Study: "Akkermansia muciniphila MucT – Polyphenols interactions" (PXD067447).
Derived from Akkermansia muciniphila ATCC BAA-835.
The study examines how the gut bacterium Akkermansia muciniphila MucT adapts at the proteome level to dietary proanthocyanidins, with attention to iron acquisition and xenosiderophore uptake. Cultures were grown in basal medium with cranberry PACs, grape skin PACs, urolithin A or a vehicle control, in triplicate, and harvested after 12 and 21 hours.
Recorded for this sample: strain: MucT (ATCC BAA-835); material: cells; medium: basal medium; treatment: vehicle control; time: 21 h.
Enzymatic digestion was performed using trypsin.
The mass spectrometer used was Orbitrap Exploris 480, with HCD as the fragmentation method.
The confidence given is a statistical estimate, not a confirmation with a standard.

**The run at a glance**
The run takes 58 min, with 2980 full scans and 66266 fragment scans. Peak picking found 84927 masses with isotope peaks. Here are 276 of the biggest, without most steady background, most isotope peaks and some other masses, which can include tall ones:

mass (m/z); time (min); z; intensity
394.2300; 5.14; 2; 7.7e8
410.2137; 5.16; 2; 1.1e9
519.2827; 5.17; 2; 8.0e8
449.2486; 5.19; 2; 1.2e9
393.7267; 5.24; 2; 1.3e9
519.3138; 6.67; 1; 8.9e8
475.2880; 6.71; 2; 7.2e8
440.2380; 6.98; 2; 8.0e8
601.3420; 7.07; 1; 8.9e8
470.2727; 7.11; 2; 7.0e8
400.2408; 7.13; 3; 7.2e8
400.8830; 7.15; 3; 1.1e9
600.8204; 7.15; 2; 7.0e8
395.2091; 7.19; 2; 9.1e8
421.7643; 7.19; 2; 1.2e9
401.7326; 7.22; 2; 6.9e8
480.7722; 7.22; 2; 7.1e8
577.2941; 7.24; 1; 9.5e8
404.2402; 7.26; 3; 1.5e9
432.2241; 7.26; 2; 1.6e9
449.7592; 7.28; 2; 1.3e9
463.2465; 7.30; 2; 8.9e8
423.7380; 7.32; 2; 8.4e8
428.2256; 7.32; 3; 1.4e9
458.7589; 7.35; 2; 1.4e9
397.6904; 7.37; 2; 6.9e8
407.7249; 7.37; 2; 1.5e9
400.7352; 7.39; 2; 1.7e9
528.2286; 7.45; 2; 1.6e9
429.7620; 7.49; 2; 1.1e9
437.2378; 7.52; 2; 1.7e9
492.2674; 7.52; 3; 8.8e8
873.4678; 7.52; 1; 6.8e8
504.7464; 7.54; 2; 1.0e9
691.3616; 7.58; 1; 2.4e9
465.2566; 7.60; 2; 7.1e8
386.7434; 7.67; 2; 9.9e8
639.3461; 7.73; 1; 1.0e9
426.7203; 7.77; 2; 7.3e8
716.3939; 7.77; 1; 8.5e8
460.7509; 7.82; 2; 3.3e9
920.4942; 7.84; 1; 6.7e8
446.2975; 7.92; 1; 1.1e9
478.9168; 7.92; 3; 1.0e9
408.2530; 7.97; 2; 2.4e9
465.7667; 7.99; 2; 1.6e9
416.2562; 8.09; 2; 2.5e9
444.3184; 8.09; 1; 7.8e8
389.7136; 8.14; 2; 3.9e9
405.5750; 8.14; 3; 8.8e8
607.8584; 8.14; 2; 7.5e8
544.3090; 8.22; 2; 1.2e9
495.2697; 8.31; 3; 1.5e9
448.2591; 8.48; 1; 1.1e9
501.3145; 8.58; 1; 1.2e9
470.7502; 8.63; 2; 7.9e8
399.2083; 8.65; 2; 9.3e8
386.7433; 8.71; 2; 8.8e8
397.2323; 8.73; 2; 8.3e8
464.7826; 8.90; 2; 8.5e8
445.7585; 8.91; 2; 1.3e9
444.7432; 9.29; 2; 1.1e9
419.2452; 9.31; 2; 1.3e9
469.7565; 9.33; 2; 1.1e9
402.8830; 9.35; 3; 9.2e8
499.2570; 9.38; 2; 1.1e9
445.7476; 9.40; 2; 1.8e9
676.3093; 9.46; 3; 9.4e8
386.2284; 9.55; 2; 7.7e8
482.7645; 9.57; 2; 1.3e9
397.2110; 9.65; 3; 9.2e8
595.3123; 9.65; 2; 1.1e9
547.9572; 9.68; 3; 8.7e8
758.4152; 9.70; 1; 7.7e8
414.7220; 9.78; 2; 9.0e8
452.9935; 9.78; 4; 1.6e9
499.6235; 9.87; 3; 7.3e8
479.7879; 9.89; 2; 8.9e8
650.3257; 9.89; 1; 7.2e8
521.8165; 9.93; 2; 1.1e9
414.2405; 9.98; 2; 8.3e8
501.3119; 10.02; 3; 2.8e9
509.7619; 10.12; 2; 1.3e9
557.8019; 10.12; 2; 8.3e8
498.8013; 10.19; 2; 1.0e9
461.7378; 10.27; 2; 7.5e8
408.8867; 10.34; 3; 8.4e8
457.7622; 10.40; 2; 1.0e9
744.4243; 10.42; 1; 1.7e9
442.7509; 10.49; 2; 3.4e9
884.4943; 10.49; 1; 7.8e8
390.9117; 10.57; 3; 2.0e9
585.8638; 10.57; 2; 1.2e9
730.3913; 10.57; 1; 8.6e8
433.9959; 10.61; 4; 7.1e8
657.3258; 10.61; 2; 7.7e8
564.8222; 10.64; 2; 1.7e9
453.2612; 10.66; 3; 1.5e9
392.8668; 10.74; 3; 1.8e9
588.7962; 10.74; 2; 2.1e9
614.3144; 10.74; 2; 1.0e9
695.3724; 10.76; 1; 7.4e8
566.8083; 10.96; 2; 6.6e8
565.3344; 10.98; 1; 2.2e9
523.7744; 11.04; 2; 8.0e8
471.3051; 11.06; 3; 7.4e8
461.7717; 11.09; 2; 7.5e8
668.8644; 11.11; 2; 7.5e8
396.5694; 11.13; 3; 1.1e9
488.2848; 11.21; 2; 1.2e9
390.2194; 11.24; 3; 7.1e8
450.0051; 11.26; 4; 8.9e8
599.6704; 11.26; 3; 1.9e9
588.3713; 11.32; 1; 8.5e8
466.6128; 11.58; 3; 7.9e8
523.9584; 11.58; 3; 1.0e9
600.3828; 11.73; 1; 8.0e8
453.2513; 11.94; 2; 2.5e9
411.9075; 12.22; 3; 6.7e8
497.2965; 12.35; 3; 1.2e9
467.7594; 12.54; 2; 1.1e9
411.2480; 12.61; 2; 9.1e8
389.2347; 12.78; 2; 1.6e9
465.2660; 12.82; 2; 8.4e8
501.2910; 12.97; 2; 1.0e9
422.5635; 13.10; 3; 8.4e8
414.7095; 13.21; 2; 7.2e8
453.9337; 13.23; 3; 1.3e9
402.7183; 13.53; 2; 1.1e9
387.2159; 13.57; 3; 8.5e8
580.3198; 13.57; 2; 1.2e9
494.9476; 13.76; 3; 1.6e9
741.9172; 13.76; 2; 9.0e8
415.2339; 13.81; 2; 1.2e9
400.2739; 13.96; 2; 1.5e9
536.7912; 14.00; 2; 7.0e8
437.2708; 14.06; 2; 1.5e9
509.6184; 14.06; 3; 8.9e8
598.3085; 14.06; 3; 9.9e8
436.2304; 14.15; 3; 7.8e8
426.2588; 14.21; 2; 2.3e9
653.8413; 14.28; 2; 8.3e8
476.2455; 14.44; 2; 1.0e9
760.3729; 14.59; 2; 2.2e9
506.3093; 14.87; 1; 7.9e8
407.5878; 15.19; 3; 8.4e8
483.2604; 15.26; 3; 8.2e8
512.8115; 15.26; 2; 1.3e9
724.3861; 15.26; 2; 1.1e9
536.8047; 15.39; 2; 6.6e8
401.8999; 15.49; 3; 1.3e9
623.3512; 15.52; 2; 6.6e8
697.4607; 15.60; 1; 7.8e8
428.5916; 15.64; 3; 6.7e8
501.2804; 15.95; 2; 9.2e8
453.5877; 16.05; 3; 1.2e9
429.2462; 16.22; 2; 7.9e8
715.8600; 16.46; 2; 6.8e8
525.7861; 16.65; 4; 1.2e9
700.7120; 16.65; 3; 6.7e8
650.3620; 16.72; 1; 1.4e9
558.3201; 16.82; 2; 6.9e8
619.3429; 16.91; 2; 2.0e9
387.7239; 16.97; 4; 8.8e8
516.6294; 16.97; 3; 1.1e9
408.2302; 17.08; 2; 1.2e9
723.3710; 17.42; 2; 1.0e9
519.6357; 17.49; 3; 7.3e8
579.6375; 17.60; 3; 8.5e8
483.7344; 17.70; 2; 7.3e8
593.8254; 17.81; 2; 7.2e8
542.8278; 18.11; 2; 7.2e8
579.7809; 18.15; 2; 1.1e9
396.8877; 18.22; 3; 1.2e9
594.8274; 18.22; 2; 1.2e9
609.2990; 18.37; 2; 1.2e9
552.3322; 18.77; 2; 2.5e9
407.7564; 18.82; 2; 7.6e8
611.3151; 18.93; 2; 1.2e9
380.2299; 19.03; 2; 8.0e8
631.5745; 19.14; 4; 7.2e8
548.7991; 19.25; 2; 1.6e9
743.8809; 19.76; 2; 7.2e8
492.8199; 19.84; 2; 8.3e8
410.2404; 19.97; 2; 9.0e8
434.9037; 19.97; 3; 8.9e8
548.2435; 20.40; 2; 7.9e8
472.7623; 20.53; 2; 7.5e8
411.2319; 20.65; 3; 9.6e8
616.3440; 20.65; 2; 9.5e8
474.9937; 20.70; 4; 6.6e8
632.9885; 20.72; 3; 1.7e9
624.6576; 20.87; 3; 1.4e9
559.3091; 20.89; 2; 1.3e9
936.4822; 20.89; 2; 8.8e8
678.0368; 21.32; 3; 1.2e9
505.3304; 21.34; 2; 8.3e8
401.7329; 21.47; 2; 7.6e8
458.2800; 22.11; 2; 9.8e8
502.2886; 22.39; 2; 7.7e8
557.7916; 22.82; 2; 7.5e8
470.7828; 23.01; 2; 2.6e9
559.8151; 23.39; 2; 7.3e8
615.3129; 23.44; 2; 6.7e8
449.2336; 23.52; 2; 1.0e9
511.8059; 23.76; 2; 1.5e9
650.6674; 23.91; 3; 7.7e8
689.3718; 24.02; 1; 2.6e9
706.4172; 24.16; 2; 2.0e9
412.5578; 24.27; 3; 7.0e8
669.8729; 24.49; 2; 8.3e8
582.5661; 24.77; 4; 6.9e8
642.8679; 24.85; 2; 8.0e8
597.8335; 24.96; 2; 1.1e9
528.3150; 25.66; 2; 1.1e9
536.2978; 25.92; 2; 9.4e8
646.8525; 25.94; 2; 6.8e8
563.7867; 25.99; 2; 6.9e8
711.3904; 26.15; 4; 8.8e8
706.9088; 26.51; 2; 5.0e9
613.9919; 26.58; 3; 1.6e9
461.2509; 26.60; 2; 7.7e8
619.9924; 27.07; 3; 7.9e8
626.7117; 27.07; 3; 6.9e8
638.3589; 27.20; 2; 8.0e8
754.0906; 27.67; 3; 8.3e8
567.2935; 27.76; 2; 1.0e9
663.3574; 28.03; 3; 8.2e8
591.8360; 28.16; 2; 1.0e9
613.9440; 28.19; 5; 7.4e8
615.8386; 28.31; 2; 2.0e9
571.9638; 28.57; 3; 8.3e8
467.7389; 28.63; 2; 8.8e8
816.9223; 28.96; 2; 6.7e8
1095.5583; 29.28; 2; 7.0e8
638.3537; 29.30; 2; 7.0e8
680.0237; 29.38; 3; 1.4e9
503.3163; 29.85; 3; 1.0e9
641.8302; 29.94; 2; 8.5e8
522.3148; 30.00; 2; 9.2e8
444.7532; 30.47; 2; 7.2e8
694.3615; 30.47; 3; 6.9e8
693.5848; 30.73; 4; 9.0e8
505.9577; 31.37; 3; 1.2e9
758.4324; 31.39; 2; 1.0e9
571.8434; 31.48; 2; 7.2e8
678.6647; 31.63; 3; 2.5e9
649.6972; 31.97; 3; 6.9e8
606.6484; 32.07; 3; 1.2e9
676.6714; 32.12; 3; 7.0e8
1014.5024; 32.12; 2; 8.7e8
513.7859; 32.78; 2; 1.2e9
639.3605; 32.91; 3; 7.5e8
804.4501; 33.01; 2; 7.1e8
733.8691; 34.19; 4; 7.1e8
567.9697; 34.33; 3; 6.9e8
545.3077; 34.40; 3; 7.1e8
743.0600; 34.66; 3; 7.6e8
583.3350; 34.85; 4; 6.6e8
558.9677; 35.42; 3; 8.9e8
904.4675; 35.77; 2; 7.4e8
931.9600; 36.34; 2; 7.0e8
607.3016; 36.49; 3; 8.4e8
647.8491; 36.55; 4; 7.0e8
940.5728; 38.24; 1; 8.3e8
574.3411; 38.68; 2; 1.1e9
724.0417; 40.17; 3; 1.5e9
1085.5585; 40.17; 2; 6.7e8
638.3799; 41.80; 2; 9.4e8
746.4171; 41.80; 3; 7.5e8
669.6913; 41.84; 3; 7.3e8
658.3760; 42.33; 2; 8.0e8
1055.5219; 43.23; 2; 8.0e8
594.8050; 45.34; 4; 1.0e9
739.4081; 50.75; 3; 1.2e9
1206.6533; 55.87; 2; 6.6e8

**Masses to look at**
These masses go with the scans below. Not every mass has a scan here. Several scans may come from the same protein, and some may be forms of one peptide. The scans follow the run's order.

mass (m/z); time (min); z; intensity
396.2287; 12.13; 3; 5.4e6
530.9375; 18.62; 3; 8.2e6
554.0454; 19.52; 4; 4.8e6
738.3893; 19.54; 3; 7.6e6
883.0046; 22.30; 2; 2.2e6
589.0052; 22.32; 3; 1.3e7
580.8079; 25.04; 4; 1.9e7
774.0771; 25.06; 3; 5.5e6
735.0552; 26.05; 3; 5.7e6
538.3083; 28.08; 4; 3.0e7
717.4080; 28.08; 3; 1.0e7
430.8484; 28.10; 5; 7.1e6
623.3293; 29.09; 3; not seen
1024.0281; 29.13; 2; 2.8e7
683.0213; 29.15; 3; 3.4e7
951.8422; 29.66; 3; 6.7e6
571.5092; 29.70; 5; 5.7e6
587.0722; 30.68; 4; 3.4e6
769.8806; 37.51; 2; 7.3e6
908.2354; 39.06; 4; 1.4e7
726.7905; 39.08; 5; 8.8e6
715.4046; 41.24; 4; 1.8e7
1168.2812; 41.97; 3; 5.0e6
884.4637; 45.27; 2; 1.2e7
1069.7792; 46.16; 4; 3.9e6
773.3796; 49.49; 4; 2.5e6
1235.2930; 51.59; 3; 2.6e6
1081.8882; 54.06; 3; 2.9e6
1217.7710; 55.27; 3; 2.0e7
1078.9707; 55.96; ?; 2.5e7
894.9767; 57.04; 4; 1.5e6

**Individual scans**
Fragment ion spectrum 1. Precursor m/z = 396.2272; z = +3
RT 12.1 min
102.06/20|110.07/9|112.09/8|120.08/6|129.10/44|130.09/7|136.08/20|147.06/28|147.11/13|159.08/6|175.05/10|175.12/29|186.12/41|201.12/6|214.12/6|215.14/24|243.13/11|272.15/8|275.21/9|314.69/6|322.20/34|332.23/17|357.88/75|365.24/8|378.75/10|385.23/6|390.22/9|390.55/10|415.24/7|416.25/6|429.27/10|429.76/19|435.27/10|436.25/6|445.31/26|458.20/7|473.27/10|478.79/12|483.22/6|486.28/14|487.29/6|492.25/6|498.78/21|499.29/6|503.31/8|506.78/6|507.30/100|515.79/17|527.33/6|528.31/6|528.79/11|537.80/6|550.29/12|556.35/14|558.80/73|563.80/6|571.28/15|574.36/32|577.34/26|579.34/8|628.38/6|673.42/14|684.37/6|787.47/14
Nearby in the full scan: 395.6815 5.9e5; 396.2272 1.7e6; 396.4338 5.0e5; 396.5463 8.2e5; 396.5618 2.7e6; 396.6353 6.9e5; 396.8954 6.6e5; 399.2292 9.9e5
Peak assignments:
357.88: y9+++
175.12: y1
102.06: imm. E
429.76: y7++
571.28: b5
486.28: y4-NH3
390.55: parent-NH3+++
390.22: parent-H2O+++
365.24: y6++
112.09: imm. R-NH3
503.31: y4
415.24: y3-NH3
458.20: b4
684.37: b6
506.78: b9++
499.29: y8-NH3++
Candidates:
1) DGRELLATRR (90%)
From: DNA topoisomerase (Amuc_0898, B2UQJ6)

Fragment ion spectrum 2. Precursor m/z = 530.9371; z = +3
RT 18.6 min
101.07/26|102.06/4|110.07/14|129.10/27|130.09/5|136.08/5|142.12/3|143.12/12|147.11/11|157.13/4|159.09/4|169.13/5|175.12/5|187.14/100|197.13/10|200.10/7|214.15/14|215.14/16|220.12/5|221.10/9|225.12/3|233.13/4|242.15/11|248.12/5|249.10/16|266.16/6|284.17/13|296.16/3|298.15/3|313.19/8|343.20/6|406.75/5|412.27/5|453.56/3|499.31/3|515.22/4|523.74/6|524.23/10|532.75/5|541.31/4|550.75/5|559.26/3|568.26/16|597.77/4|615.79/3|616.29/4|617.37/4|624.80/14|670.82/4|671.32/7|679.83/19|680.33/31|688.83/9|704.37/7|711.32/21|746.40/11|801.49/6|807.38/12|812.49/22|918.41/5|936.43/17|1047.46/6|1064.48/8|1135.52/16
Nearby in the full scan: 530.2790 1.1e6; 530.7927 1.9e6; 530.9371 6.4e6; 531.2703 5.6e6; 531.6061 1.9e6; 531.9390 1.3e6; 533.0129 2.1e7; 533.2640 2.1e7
Peak assignments:
187.14: a2
680.33: y11-NH3++
129.10: y1-H2O
101.07: imm. Q
679.83: y11-H2O++
936.43: y7
1135.52: y9
215.14: b2
568.26: y9++
214.15: LQ-CO internal
110.07: imm. H
624.80: y10++
284.17: y2
807.38: y6
147.11: y1
242.15: LQ internal
524.23: y8-NH3++
197.13: b2-H2O
688.83: y11++
313.19: QLA internal
1064.48: y8
200.10: AQ internal
704.37: y5
266.16: y2-H2O
343.20: b3
1047.46: y8-NH3
523.74: y8-H2O++
532.75: y8++
918.41: y7-H2O
130.09: y1-NH3
412.27: y3
136.08: imm. Y
616.29: y10-NH3++
541.31: y4
102.06: imm. E
559.26: y9-H2O++
Candidates:
1) TLQLAQECYEKHK (99%)
From: DNA topoisomerase (Amuc_0898, B2UQJ6)

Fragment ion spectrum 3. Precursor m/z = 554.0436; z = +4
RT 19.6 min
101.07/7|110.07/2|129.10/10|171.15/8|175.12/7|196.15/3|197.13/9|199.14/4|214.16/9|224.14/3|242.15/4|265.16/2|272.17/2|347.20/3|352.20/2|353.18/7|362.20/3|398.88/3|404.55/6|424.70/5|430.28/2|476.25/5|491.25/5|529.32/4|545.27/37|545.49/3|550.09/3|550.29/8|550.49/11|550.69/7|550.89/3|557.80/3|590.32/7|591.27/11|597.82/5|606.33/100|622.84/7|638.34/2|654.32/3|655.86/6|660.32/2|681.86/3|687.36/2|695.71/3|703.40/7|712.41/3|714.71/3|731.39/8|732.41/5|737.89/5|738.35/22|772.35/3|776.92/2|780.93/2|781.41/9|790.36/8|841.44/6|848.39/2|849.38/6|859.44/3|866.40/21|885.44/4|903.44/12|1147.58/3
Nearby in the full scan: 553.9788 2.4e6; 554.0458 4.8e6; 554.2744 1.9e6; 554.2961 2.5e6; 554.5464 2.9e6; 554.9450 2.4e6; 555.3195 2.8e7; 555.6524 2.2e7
Peak assignments:
606.33: y11++
903.44: b9
197.13: VP internal
550.29: b11++
790.36: b8
703.40: y13-H2O++
175.12: y1
101.07: a2
655.86: y12++
404.55: y11+++
841.44: y15++
597.82: y11-NH3++
885.44: b9-H2O
714.71: y20+++
772.35: b8-H2O
712.41: y13++
859.44: y8
695.71: y19+++
557.80: y10++
654.32: PVRDGE internal
776.92: y14++
430.28: y4
Candidates:
1) AGTSSKEELVPVRDGEQAALR (99%)
From: DNA topoisomerase (Amuc_0898, B2UQJ6)
Looks chimeric with: QIQFDETAR, 2+, precursor 554.27. Ions: b2 242.15, y3 347.20, y4 476.25, y5 591.27, y6 738.35, y7 866.40

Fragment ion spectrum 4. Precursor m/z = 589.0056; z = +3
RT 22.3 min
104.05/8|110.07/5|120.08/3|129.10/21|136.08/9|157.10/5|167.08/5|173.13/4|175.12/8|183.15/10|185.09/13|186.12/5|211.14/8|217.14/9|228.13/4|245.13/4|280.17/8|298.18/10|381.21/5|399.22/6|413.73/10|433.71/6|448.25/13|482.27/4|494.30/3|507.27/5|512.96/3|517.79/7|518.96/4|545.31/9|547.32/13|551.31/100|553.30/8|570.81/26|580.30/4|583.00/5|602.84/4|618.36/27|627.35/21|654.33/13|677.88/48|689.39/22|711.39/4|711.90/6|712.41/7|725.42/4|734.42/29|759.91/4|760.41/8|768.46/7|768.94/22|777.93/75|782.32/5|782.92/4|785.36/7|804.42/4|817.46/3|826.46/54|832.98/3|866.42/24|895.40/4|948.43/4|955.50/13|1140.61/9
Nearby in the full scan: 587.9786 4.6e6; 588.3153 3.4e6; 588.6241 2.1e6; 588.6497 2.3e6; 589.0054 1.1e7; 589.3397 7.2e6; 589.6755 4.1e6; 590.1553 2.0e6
Peak assignments:
551.31: y16+++
777.93: y15++
826.46: y8
677.88: y13++
734.42: y14++
618.36: y6
570.81: y11++
689.39: y7
627.35: y12++
547.32: y5
955.50: y9
448.25: y4
185.09: PS internal
298.18: b3
413.73: y8++
183.15: a2
1140.61: y11
280.17: b3-H2O
175.12: y1
211.14: b2
399.22: PSLT internal
157.10: PS-CO internal
167.08: PS-H2O internal
110.07: imm. H
583.00: parent-H2O+++
186.12: GK internal
725.42: y14-H2O++
518.96: y15+++
817.46: y16-H2O++
494.30: b5-H2O
Candidates:
1) IPSLTLGKEHAAVSVSR (99%)
From: DNA topoisomerase (Amuc_0898, B2UQJ6)

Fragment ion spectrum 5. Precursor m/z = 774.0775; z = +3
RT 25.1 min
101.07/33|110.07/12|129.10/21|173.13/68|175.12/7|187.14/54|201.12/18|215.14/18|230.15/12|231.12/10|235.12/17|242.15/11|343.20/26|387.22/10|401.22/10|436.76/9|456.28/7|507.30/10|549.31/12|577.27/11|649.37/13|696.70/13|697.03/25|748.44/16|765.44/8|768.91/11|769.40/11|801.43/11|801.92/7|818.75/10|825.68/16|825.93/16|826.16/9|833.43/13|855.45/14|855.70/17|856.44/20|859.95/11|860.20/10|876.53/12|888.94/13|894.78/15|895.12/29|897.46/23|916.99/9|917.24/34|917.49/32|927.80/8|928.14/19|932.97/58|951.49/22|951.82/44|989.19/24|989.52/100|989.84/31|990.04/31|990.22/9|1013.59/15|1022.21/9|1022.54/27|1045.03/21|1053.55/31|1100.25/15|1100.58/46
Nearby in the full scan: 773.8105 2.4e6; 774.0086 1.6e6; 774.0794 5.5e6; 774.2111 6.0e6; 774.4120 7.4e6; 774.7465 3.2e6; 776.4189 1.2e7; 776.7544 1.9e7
Compared with scan 2, the neutral mass is about 729.42 Da heavier. Recurring here: that scan's b2 and b3. Moved by the same mass, divided by the ion's charge: that scan's y1 to 876.53 (y7 here), y2 to 1013.59 (y8 here), y8++ to 897.46 (y14++ here), y9++ to 932.97 (y15++ here), y10++ to 989.52 (y16++ here).
Peak assignments:
989.52: y16++
932.97: y15++
187.14: a2
101.07: imm. Q
1053.55: y17++
343.20: b3
897.46: y14++
1045.03: y17-NH3++
215.14: b2
748.44: y6
1013.59: y8
833.43: y13++
888.94: y14-NH3++
649.37: y5
876.53: y7
110.07: imm. H
768.91: y12++
507.30: y8++
175.12: y1
456.28: b4
Candidates:
1) TLQLAQECYEKHKVLTYPR (99%)
From: DNA topoisomerase (Amuc_0898, B2UQJ6)

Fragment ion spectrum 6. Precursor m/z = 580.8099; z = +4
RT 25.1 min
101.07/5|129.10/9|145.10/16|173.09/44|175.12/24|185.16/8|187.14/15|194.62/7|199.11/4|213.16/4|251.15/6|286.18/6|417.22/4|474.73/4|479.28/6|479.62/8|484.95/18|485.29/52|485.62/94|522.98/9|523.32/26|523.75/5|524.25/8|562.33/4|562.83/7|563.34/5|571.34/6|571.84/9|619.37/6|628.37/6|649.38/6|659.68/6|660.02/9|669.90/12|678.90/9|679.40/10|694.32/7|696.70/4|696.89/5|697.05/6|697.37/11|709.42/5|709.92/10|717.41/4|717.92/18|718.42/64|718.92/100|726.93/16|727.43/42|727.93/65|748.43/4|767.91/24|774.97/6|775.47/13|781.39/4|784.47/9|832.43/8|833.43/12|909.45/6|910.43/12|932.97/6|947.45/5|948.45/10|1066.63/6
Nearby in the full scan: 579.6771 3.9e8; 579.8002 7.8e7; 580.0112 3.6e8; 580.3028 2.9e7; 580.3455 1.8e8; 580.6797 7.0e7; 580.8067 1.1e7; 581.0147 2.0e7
The same neutral mass as scan 5, in a different charge state and at about the same time. The peaks in common include scan 5's y1, y5, y6, y13++ and y15++.
Peak assignments:
175.12: y1
187.14: a2
833.43: y13++
660.02: y16+++
562.83: y9-NH3++
932.97: y15++
649.38: y5
571.34: y9++
101.07: imm. Q
717.41: y11++
748.43: y6
Candidates:
1) TLQLAQECYEKHKVLTYPR (90%)
From: DNA topoisomerase (Amuc_0898, B2UQJ6)

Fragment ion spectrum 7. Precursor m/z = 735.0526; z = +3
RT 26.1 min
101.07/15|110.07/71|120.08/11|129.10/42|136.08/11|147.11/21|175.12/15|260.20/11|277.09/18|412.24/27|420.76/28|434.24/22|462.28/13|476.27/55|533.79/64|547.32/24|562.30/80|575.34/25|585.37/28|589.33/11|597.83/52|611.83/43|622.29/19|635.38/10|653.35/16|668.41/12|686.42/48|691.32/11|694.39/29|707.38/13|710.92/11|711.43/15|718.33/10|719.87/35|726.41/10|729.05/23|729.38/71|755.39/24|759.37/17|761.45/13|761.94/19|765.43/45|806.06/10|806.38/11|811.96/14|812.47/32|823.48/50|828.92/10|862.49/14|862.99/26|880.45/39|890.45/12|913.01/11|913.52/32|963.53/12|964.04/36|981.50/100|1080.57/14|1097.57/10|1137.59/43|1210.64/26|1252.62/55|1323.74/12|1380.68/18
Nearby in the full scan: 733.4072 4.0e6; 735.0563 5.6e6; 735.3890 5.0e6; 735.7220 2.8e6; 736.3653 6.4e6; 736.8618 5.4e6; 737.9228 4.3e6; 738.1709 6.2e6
Peak assignments:
981.50: y9
562.30: b10++
729.38: parent-NH3+++
110.07: imm. H
533.79: b9++
476.27: b8++
1252.62: y12
823.48: b7
686.42: b6
765.43: y7
611.83: b11++
1137.59: y11
880.45: y8
719.87: b13++
694.39: y6
585.37: b5
412.24: b7++
755.39: b14++
547.32: y5
729.05: parent-H2O+++
434.24: y4
1380.68: y13
759.37: y14++
653.35: b12-H2O++
175.12: y1
101.07: imm. Q
1080.57: y10
668.41: b6-H2O
120.08: imm. F
828.92: b15++
Candidates:
1) RTTLITHQDGVTDAFLTTGR (99%)
From: DNA topoisomerase (Amuc_0898, B2UQJ6)

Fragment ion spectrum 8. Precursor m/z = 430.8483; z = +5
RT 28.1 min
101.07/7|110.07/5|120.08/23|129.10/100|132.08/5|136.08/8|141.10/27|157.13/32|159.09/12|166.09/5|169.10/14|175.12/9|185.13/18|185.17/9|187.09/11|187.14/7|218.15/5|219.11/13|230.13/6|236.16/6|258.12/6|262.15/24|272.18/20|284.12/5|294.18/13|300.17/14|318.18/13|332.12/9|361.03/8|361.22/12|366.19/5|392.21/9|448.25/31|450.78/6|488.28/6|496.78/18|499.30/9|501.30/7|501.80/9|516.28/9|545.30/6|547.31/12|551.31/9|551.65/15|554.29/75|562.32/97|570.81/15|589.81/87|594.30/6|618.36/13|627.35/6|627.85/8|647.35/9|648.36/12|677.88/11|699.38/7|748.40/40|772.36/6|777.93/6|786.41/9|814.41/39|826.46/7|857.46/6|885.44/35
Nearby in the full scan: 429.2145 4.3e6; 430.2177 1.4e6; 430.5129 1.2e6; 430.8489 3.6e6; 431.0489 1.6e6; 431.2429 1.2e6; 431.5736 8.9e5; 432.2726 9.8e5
Compared with scan 4, the neutral mass is about 385.21 Da heavier. Shared peaks include scan 4's y5, y6, y8, y11++, y12++, y13++, y15++ and y16+++.
Peak assignments:
448.25: y4
262.15: y2
570.81: y11++
551.65: y16+++ M+1
618.36: y6
547.31: y5
361.22: y3
159.09: imm. W
677.88: y13++
551.31: y16+++
175.12: y1
499.30: b4
627.85: y12++ M+1
826.46: y8
258.12: b2
230.13: a2
627.35: y12++
777.93: y15++
110.07: imm. H
Candidates:
1) AWKIPSLTLGKEHAAVSVSR (99%)
From: DNA topoisomerase (Amuc_0898, B2UQJ6)

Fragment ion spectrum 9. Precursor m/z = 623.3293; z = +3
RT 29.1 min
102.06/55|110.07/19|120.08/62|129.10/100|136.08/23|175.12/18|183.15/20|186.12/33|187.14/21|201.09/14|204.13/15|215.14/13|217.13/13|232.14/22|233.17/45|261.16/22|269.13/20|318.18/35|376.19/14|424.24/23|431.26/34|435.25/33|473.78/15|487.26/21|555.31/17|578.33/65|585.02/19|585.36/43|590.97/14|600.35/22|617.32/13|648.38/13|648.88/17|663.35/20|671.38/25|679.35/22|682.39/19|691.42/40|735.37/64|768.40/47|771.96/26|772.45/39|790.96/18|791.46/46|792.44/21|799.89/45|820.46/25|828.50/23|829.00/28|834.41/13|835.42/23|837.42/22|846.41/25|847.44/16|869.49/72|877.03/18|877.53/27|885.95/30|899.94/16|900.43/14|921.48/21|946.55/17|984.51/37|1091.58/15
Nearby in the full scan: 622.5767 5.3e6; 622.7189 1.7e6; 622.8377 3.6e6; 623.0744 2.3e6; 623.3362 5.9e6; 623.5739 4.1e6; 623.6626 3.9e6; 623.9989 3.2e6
Peak assignments:
120.08: imm. F
102.06: imm. E
768.40: y13++
679.35: y5
792.44: y6
921.48: y7
175.12: y1
1091.58: y9
617.32: parent-H2O+++
217.13: y3-NH3++
834.41: b8
Candidates:
1) FGKPFEAGLELNDKFR (90%)
From: DNA topoisomerase (Amuc_0898, B2UQJ6)
Looks chimeric with: KGQVTPVHVYTSGDEAELFLNGK, 4+, precursor 623.07. Ions: b2 186.12, y2 204.13, y3 318.18, y4 431.26, y5 578.33, y6 691.42, y7 820.46, b9 946.55

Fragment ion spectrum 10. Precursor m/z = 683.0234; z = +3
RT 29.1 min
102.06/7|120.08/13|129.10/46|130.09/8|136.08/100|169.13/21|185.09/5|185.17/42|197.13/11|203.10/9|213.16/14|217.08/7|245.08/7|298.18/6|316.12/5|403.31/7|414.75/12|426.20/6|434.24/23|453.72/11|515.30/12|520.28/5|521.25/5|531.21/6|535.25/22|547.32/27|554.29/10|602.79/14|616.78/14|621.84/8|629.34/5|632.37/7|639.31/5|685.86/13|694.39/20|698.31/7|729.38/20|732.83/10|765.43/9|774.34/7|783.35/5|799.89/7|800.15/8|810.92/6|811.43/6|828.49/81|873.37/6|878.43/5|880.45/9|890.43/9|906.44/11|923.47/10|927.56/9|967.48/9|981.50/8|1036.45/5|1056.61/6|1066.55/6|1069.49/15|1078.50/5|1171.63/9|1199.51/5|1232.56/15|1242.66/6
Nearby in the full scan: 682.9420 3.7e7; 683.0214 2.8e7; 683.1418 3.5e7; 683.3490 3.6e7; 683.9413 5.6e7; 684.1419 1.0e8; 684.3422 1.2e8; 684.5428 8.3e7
Relative to scan 7, the neutral mass is about 156.09 Da lighter. The peaks in common include scan 7's y4, y5, y6, y7, y8 and y9.
Peak assignments:
547.32: y5
434.24: y4
694.39: y6
120.08: imm. F
203.10: b2
765.43: y7
880.45: y8
967.48: b9
981.50: y9
298.18: b3-H2O
1066.55: b10
185.09: b2-H2O
Candidates:
1) TTLITHQDGVTDAFLTTGR (90%)
From: DNA topoisomerase (Amuc_0898, B2UQJ6)
Looks chimeric with: IVPVSGVEHAEYYYSTYSGAADEVPVNDKKK, 5+, precursor 683.94. Ions: b2 213.16, y3 403.31, y5 632.37, y7 828.49, y8 927.56, y9 1056.61, y10 1171.63, y11 1242.66

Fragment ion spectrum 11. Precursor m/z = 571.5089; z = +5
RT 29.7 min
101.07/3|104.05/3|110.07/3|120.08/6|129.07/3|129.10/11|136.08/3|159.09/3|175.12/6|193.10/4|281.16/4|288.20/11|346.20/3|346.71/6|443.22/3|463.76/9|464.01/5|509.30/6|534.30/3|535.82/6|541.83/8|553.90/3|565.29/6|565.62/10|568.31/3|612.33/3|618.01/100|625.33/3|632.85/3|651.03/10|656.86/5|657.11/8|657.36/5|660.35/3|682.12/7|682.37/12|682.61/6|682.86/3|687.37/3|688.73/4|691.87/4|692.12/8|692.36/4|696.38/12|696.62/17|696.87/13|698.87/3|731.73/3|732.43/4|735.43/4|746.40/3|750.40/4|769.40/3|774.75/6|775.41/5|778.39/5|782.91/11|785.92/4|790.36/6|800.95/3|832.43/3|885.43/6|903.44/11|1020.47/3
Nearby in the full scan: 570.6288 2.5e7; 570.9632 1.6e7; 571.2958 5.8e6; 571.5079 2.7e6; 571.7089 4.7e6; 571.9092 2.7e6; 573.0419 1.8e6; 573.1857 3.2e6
Against scan 3, this peptide measures about 640.36 Da heavier. The peaks in common include scan 3's b8, b9 and y1. Shifted by that mass, divided by the ion's charge: scan 3's y11+++ to 618.01 (y16+++ here).
Peak assignments:
618.01: y16+++
903.44: b9
288.20: y2
651.03: y17+++
774.75: y20+++
535.82: y9++
790.36: b8
175.12: y1
885.43: b9-H2O
775.41: b22+++
688.73: y18+++
750.40: y13++
731.73: y19+++
101.07: a2
129.07: b2
443.22: b9-H2O++
Candidates:
1) AGTSSKEELVPVRDGEQAALREIEIR (90%)
From: DNA topoisomerase (Amuc_0898, B2UQJ6)

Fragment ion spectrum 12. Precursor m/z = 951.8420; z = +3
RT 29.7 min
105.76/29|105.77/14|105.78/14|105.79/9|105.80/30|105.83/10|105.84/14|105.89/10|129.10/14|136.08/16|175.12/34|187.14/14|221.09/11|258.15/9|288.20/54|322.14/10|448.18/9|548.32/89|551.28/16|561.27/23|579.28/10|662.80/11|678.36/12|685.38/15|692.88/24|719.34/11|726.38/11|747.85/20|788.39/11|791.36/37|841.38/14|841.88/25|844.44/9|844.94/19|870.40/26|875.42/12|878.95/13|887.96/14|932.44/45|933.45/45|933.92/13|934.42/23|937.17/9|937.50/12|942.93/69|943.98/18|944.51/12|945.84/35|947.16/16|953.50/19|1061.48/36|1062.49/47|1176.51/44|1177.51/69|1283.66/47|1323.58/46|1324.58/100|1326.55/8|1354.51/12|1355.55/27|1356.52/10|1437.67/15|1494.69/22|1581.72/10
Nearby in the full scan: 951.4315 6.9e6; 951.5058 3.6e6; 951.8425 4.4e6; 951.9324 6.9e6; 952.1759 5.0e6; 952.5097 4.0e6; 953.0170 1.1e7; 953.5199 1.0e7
Peak assignments:
288.20: y2
1283.66: b24++
945.84: parent-H2O+++
175.12: y1
692.88: y12++
726.38: b14-H2O++
Candidates:
1) AGTSSKEELVPVRDGEQAALREIEIR (60%)
From: DNA topoisomerase (Amuc_0898, B2UQJ6), if the peptide is right
Looks chimeric with: YGTSGLFDEGSCHPYLR, 2+, precursor 951.43. Ions: b2 221.09, b3 322.14, y4 548.32, b6 579.28, y5 685.38, y6 788.39, b8 841.38, y7 875.42, y8 932.44, y9 1061.48, y10 1176.51, y11 1323.58

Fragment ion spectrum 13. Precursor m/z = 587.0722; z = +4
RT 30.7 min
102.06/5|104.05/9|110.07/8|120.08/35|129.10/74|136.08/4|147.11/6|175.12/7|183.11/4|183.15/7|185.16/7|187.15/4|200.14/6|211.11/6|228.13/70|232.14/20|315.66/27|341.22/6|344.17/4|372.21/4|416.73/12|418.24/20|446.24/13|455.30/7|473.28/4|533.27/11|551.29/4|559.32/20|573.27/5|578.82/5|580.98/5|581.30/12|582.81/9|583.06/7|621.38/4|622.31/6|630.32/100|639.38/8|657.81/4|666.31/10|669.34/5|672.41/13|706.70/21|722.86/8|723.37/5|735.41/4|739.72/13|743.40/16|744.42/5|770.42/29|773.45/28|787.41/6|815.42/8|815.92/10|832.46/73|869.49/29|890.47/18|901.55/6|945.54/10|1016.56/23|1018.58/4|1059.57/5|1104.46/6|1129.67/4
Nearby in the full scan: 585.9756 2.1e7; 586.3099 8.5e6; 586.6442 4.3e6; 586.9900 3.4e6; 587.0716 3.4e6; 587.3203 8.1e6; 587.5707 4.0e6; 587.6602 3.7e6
Peak assignments:
773.45: y7
706.70: y19+++
559.32: y5
232.14: y2
446.24: y4
672.41: y6
739.72: y20+++
666.31: b12++
104.05: imm. M
582.81: parent-NH3++++
722.86: b13++
175.12: y1
583.06: parent-NH3++++ M+1
901.55: y8
102.06: imm. E
Candidates:
1) KVISGRDMADEELKTLIVDGR (90%)
From: DNA topoisomerase (Amuc_0898, B2UQJ6)

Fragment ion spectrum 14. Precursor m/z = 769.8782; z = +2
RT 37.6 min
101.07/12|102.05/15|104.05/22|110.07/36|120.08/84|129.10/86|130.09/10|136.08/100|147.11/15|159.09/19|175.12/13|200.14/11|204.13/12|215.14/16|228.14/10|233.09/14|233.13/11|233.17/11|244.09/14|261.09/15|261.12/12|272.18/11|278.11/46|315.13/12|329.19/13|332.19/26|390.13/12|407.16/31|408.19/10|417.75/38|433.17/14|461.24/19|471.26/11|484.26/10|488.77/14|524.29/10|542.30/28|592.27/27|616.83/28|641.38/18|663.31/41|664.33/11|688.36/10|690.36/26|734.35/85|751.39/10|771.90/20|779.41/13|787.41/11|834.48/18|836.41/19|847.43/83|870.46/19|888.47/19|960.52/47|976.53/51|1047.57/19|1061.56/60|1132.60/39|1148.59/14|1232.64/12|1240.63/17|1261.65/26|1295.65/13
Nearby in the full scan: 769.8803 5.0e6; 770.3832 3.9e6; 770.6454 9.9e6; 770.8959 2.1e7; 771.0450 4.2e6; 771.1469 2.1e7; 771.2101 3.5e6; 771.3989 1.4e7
Peak assignments:
136.08: imm. Y
129.10: y1-H2O
734.35: y8
847.43: y9
1061.56: y11
960.52: y10
278.11: b2
663.31: y7
1132.60: y12
407.16: b3
592.27: y6
332.19: y4
1261.65: y13
104.05: imm. M
461.24: y5
215.14: TL internal
102.05: imm. E
147.11: y1
261.09: b2-NH3
244.09: NE internal
204.13: y2
315.13: NEA internal
390.13: b3-NH3
130.09: y1-NH3
Candidates:
1) YNEATLLAAMEGAGK (99%)
From: DNA topoisomerase (Amuc_0898, B2UQJ6)
Looks chimeric with: EISKETVTPYFIEYFGQAPTHVAAAPGR, 4+, precursor 770.65. Ions: y1 175.12, y3 329.19, y6 542.30, y7 641.38, b8 888.47, y10 976.53, y11 1047.57, y13 1232.64, b11 1295.65

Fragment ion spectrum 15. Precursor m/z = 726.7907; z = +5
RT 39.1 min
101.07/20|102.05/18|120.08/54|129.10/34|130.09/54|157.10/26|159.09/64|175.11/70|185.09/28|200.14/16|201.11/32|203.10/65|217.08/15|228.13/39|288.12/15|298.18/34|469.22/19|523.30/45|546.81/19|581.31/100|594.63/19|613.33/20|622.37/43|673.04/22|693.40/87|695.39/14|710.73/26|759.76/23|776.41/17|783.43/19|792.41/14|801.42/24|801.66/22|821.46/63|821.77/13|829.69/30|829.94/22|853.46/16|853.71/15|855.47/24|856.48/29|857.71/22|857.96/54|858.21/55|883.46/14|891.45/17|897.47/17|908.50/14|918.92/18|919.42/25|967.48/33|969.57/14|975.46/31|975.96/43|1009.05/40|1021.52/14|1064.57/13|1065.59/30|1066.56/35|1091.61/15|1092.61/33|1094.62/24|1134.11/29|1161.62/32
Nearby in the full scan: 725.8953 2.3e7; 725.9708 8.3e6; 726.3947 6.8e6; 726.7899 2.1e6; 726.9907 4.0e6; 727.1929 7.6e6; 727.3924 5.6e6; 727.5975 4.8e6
Peak assignments:
581.31: y10++
693.40: y6
175.11: y4+++
203.10: b2
159.09: imm. W
821.46: y7
120.08: imm. F
130.09: y1-NH3
523.30: y4
622.37: y5
1009.05: y18++
129.10: y1-H2O
298.18: b3-H2O
967.48: b9
1161.62: y10
1065.59: y19++
185.09: b2-H2O
157.10: GV internal
710.73: y19+++
855.47: y23+++
759.76: y20+++
673.04: y18+++
101.07: imm. Q
783.43: y21+++
469.22: PGWQ internal
102.05: imm. E
288.12: TDA internal
217.08: TD internal
1064.57: y9
821.77: y22+++
Candidates:
1) TTLITHQDGVTDAFLTTGRVLVEPGWQAVYGRK (90%)
From: DNA topoisomerase (Amuc_0898, B2UQJ6)

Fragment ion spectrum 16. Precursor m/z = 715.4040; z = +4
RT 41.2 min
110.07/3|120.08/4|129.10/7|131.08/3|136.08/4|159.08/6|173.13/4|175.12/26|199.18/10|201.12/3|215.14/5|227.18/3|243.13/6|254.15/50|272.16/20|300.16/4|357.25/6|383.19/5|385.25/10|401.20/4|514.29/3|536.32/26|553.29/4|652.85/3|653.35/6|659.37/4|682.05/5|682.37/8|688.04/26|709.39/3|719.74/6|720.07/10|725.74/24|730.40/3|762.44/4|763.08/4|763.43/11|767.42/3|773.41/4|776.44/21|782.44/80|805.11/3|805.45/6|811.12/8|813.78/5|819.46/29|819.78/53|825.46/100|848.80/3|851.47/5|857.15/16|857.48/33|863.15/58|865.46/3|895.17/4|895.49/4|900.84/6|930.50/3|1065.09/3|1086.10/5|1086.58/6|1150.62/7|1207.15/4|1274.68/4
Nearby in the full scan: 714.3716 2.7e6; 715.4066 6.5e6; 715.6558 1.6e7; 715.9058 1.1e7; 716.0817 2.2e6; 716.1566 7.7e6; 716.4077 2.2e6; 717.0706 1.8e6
Peak assignments:
825.46: y21+++
782.44: y20+++
863.15: y22+++
254.15: b3-H2O
536.32: y9++
175.12: y1
688.04: y17+++
725.74: y18+++
272.16: b3
763.43: y19+++
385.25: b4
199.18: II-CO internal
357.25: a4
243.13: IE internal
900.84: y23+++
159.08: b2
215.14: IE-CO internal
136.08: imm. Y
300.16: IEG internal
173.13: SI-CO internal
895.49: b24+++
553.29: b6-H2O
131.08: a2
227.18: II internal
201.12: SI internal
514.29: b5
Candidates:
1) ASIIEGLISQEYIVRDGRELLATRR (90%)
From: DNA topoisomerase (Amuc_0898, B2UQJ6)

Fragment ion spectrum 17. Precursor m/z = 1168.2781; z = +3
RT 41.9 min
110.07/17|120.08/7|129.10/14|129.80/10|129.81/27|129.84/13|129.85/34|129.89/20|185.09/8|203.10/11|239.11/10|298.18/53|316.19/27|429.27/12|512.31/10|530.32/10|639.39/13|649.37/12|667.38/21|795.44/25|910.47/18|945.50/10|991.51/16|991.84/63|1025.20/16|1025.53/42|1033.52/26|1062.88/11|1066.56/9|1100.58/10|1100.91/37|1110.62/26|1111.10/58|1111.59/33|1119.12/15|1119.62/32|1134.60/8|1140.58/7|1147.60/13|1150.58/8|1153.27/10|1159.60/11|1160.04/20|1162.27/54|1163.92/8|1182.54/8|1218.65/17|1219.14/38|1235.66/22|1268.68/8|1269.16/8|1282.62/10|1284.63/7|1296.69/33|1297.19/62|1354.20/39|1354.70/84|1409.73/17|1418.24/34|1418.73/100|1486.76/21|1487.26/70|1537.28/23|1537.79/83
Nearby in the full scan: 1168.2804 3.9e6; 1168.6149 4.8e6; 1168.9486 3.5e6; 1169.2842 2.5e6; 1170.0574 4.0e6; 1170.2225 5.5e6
Peak assignments: nothing assigned
Candidates: none found

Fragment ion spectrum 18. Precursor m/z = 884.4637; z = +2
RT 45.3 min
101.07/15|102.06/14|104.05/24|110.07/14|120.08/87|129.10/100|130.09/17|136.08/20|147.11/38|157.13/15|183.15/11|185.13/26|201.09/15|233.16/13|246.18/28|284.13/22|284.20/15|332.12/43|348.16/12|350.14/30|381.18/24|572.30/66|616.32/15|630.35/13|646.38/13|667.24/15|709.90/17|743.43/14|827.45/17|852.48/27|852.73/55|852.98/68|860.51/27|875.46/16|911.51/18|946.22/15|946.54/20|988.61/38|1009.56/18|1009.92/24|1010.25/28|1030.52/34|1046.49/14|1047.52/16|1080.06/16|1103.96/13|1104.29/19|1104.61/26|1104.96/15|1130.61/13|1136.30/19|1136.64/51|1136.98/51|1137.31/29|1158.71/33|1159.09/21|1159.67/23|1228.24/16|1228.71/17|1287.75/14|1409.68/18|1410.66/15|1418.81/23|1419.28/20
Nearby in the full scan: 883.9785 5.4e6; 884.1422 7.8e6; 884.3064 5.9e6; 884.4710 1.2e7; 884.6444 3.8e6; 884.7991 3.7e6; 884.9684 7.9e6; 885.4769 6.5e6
Peak assignments:
129.10: y1-H2O
120.08: imm. F
332.12: b3-H2O
147.11: y1
988.61: y9
1158.71: y11
350.14: b3
246.18: y2
860.51: y8
104.05: imm. M
1418.81: y13
1409.68: b13
130.09: y1-NH3
709.90: y13++
875.46: parent-H2O++
667.24: b6
102.06: imm. E
1287.75: y12
646.38: y6
Candidates:
1) DSFMEGIKTLTGEIVK (99%)
From: DNA topoisomerase (Amuc_0898, B2UQJ6)

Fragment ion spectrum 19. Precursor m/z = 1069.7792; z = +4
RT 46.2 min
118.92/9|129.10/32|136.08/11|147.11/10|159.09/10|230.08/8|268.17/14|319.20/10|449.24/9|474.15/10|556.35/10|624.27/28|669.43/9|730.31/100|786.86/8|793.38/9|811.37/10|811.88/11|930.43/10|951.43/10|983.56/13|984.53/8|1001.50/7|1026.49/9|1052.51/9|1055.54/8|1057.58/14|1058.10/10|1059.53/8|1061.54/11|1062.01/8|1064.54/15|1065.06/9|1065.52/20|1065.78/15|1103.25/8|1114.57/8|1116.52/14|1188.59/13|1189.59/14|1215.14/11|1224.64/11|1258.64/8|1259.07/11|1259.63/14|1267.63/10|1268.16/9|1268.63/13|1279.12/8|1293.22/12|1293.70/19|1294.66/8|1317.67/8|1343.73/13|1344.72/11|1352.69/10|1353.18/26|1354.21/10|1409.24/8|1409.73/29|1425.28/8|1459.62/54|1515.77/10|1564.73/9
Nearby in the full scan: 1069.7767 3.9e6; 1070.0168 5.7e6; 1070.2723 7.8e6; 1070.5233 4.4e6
Peak assignments:
730.31: y13++
1459.62: y13
129.10: y1-H2O
624.27: y11++
1353.18: b26++ M+1
1065.52: parent-NH3++++
1064.54: y20++
1116.52: y10
268.17: b3-H2O
1188.59: b22++
136.08: imm. Y
1267.63: b24++
1352.69: b26++
147.11: y1
319.20: y3
811.37: b15++
930.43: y8
449.24: b4
1564.73: b14
793.38: y7
1409.24: b27++
1258.64: b24-H2O++
786.86: y14++
Candidates:
1) ATLYFPAREEDEAAGVEEAVKVASVAIPDMGEHDVMETAK (90%)
From: DNA topoisomerase (Amuc_0898, B2UQJ6)

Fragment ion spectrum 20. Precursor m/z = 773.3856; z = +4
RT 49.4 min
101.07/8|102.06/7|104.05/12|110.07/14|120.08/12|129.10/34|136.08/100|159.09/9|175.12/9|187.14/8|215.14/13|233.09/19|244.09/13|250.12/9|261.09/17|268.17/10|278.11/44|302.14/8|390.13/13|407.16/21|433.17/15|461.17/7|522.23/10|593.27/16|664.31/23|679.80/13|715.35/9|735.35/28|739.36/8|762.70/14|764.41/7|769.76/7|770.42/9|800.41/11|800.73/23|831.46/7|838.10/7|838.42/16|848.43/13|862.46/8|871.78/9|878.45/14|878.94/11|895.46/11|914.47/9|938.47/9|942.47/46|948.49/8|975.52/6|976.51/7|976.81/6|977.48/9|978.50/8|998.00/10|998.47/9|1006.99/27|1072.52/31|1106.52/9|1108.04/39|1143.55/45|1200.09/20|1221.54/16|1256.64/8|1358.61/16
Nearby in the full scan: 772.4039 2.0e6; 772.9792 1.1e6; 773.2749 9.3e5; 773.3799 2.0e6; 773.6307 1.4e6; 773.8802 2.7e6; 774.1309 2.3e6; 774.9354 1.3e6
Peak assignments:
136.08: imm. Y
942.47: y18++
1143.55: y22++
278.11: b2
1108.04: y21++
1072.52: y20++
735.35: y7
1006.99: y19++
664.31: y6
407.16: b3
1200.09: y23++
261.09: b2-NH3
1221.54: y11
593.27: y5
1358.61: y12
762.70: y22+++
110.07: imm. H
878.45: y16++
244.09: NE internal
679.80: y12++
848.43: y8
390.13: b3-NH3
215.14: TL internal
104.05: imm. M
800.41: y23+++
895.46: y26+++
522.23: y4
998.00: y19-H2O++
250.12: a2
175.12: y1
998.47: y19-NH3++
871.78: y25+++
977.48: y9
1106.52: y10
715.35: y20+++
938.47: y27+++
1256.64: y24++
302.14: EAT internal
187.14: TL-CO internal
102.06: imm. E
461.17: b4-NH3
838.10: y24+++
Candidates:
1) YNEATLLAAMEGAGKLVHDEELAAAMSER (90%)
From: DNA topoisomerase (Amuc_0898, B2UQJ6)

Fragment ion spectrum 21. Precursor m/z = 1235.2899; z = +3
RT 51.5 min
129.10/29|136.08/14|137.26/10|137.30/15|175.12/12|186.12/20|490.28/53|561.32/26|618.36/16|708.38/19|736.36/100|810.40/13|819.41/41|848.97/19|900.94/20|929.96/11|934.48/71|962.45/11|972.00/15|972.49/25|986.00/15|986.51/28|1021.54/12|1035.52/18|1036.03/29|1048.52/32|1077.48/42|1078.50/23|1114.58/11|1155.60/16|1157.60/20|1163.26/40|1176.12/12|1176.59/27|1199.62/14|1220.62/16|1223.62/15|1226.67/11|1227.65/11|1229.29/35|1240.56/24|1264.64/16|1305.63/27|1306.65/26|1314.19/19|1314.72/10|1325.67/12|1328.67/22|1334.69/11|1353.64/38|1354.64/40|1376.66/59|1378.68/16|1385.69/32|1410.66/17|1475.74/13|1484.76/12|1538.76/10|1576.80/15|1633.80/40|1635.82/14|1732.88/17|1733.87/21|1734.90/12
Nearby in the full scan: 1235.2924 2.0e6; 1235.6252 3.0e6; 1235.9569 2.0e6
Peak assignments:
736.36: b6
934.48: y8
1376.66: y12
490.28: y4
1077.48: b9
819.41: b14++
1633.80: y15
1354.64: b11 M+1
1353.64: b11
1229.29: parent-NH3+++
1048.52: y9
986.51: b17++ M+1
1176.59: y10
1305.63: y11
561.32: y5
1240.56: b10
186.12: GK internal
900.94: b15++
708.38: y6
1035.52: b18++
1410.66: b12
1732.88: y16
1155.60: b21-NH3++
1223.62: y23-NH3++
986.00: b17++
1576.80: y14
136.08: imm. Y
1199.62: b22++
1475.74: y13
810.40: b14-H2O++
175.12: y1
1734.90: y31-H2O++
1114.58: b20++
962.45: b8
1538.76: b13
Candidates:
1) TDSRYLPEDYLGKVYGIVGTVAEQNPEFAPFAR isolated at M+1 (90%)
From: DNA topoisomerase (Amuc_0898, B2UQJ6)

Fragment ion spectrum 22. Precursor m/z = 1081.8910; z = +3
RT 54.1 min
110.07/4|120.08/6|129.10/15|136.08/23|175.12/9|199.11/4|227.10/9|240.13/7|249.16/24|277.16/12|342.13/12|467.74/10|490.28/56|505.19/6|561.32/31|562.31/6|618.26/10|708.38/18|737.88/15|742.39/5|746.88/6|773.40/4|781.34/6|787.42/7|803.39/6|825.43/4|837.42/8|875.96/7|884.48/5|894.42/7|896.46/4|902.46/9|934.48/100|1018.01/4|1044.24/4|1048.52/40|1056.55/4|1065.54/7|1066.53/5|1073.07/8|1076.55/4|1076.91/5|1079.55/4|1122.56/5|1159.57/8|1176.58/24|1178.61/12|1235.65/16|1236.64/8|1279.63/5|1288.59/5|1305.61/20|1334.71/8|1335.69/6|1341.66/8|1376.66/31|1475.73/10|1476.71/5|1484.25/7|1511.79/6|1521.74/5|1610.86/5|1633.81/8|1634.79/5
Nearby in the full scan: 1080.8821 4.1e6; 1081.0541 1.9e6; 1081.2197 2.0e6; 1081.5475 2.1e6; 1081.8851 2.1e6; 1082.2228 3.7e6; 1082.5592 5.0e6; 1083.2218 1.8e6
Peak assignments:
934.48: y8
490.28: y4
1048.52: y9
561.32: y5
1376.66: y12
249.16: a2
1176.58: y10
136.08: imm. Y
1305.61: y11
708.38: y6
342.13: PED internal
1178.61: b10
277.16: b2
467.74: y8++
1475.73: y13
175.12: y1
227.10: PE internal
1159.57: y10-NH3
837.42: y7
1633.81: y15
894.42: b7
875.96: b16-H2O++
1484.25: y27++
1511.79: b13
781.34: b6
120.08: imm. F
1610.86: b14
1288.59: y11-NH3
1079.55: b9
825.43: b15-H2O++
199.11: PE-CO internal
Candidates:
1) YLPEDYLGKVYGIVGTVAEQNPEFAPFAR (99%)
From: DNA topoisomerase (Amuc_0898, B2UQJ6)

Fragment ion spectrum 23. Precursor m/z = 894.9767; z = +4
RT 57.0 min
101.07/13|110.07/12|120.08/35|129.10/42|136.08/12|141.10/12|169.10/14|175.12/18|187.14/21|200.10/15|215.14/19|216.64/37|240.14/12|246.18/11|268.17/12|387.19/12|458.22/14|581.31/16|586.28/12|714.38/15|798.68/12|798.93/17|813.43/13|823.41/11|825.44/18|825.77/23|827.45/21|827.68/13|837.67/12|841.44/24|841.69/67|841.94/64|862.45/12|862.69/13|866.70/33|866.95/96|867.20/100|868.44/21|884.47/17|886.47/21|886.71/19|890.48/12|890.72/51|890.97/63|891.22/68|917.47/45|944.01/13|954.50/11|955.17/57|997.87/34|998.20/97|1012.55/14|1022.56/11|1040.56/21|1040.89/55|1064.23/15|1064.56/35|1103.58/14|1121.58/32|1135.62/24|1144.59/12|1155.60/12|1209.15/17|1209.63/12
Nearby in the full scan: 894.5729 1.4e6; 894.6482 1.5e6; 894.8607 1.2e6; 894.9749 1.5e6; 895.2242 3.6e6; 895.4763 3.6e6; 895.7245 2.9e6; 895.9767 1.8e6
Peak assignments:
867.20: y30++++ M+2
998.20: y25+++ M+1
866.95: y30++++ M+1
891.22: parent-NH3++++ M+2
841.69: y29++++ M+1
841.94: y29++++ M+2
890.97: parent-NH3++++ M+1
955.17: y24+++
1040.89: y26+++ M+1
890.72: parent-NH3++++
917.47: y23+++
216.64: y3++
1064.56: y9
120.08: imm. F
997.87: y25+++
866.70: y30++++
1121.58: y29+++
841.44: y29++++
827.45: b8
187.14: a2
1040.56: y26+++
868.44: y22+++
215.14: b2
825.44: y21+++
175.12: y1
581.31: y10++
1064.23: y27+++
714.38: b7
458.22: b5
1012.55: y17-H2O++
1103.58: b10
813.43: y14++
101.07: imm. Q
387.19: b4
240.14: PAA internal
1144.59: y10-NH3
890.48: parent-H2O++++
586.28: b6
823.41: y6
Candidates:
1) LTGDAQKLFEMVMARFLAVFFPAAVFEDTRR (90%)
From: DNA topoisomerase (Amuc_0898, B2UQJ6)

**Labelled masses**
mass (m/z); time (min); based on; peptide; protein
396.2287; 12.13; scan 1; DGRELLATRR; DNA topoisomerase (B2UQJ6)
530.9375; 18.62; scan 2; TLQLAQECYEKHK; DNA topoisomerase (B2UQJ6)
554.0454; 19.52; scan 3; AGTSSKEELVPVRDGEQAALR; DNA topoisomerase (B2UQJ6)
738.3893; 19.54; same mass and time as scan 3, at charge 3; AGTSSKEELVPVRDGEQAALR; DNA topoisomerase (B2UQJ6)
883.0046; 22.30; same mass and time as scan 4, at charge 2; IPSLTLGKEHAAVSVSR; DNA topoisomerase (B2UQJ6)
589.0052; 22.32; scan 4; IPSLTLGKEHAAVSVSR; DNA topoisomerase (B2UQJ6)
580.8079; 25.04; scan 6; TLQLAQECYEKHKVLTYPR; DNA topoisomerase (B2UQJ6)
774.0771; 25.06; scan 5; TLQLAQECYEKHKVLTYPR; DNA topoisomerase (B2UQJ6)
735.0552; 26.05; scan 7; RTTLITHQDGVTDAFLTTGR; DNA topoisomerase (B2UQJ6)
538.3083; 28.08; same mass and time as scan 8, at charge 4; AWKIPSLTLGKEHAAVSVSR; DNA topoisomerase (B2UQJ6)
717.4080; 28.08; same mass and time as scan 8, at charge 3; AWKIPSLTLGKEHAAVSVSR; DNA topoisomerase (B2UQJ6)
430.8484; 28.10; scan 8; AWKIPSLTLGKEHAAVSVSR; DNA topoisomerase (B2UQJ6)
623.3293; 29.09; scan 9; FGKPFEAGLELNDKFR; DNA topoisomerase (B2UQJ6)
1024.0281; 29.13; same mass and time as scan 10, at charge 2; TTLITHQDGVTDAFLTTGR; DNA topoisomerase (B2UQJ6)
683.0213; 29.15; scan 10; TTLITHQDGVTDAFLTTGR; DNA topoisomerase (B2UQJ6)
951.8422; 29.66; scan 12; AGTSSKEELVPVRDGEQAALREIEIR (uncertain); DNA topoisomerase (B2UQJ6), if the peptide is right
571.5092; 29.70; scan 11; AGTSSKEELVPVRDGEQAALREIEIR; DNA topoisomerase (B2UQJ6)
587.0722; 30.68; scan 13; KVISGRDMADEELKTLIVDGR; DNA topoisomerase (B2UQJ6)
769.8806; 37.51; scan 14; YNEATLLAAMEGAGK; DNA topoisomerase (B2UQJ6)
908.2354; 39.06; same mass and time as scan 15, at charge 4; TTLITHQDGVTDAFLTTGRVLVEPGWQAVYGRK; DNA topoisomerase (B2UQJ6)
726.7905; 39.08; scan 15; TTLITHQDGVTDAFLTTGRVLVEPGWQAVYGRK; DNA topoisomerase (B2UQJ6)
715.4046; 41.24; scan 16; ASIIEGLISQEYIVRDGRELLATRR; DNA topoisomerase (B2UQJ6)
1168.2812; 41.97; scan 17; not assigned; -
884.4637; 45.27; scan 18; DSFMEGIKTLTGEIVK; DNA topoisomerase (B2UQJ6)
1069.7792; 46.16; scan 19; ATLYFPAREEDEAAGVEEAVKVASVAIPDMGEHDVMETAK; DNA topoisomerase (B2UQJ6)
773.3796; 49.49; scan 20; YNEATLLAAMEGAGKLVHDEELAAAMSER; DNA topoisomerase (B2UQJ6)
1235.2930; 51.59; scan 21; TDSRYLPEDYLGKVYGIVGTVAEQNPEFAPFAR isolated at M+1; DNA topoisomerase (B2UQJ6)
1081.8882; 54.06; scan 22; YLPEDYLGKVYGIVGTVAEQNPEFAPFAR; DNA topoisomerase (B2UQJ6)
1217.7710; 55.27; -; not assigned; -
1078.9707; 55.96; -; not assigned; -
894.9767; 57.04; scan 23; LTGDAQKLFEMVMARFLAVFFPAAVFEDTRR; DNA topoisomerase (B2UQJ6)

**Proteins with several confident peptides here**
- Scans 1, 2, 3, 4, 5, 6, 7, 8, 9, 10, 11, 13, 14, 15, 16, 18, 19, 20, 21, 22 and 23: 20 peptides of DNA topoisomerase (Amuc_0898, B2UQJ6). These scans cover residues 315-366, 401-490, 500-528, 537-561, 601-616, 663-683 and 694-769 of its 869 residues. Scan 12 may belong here too.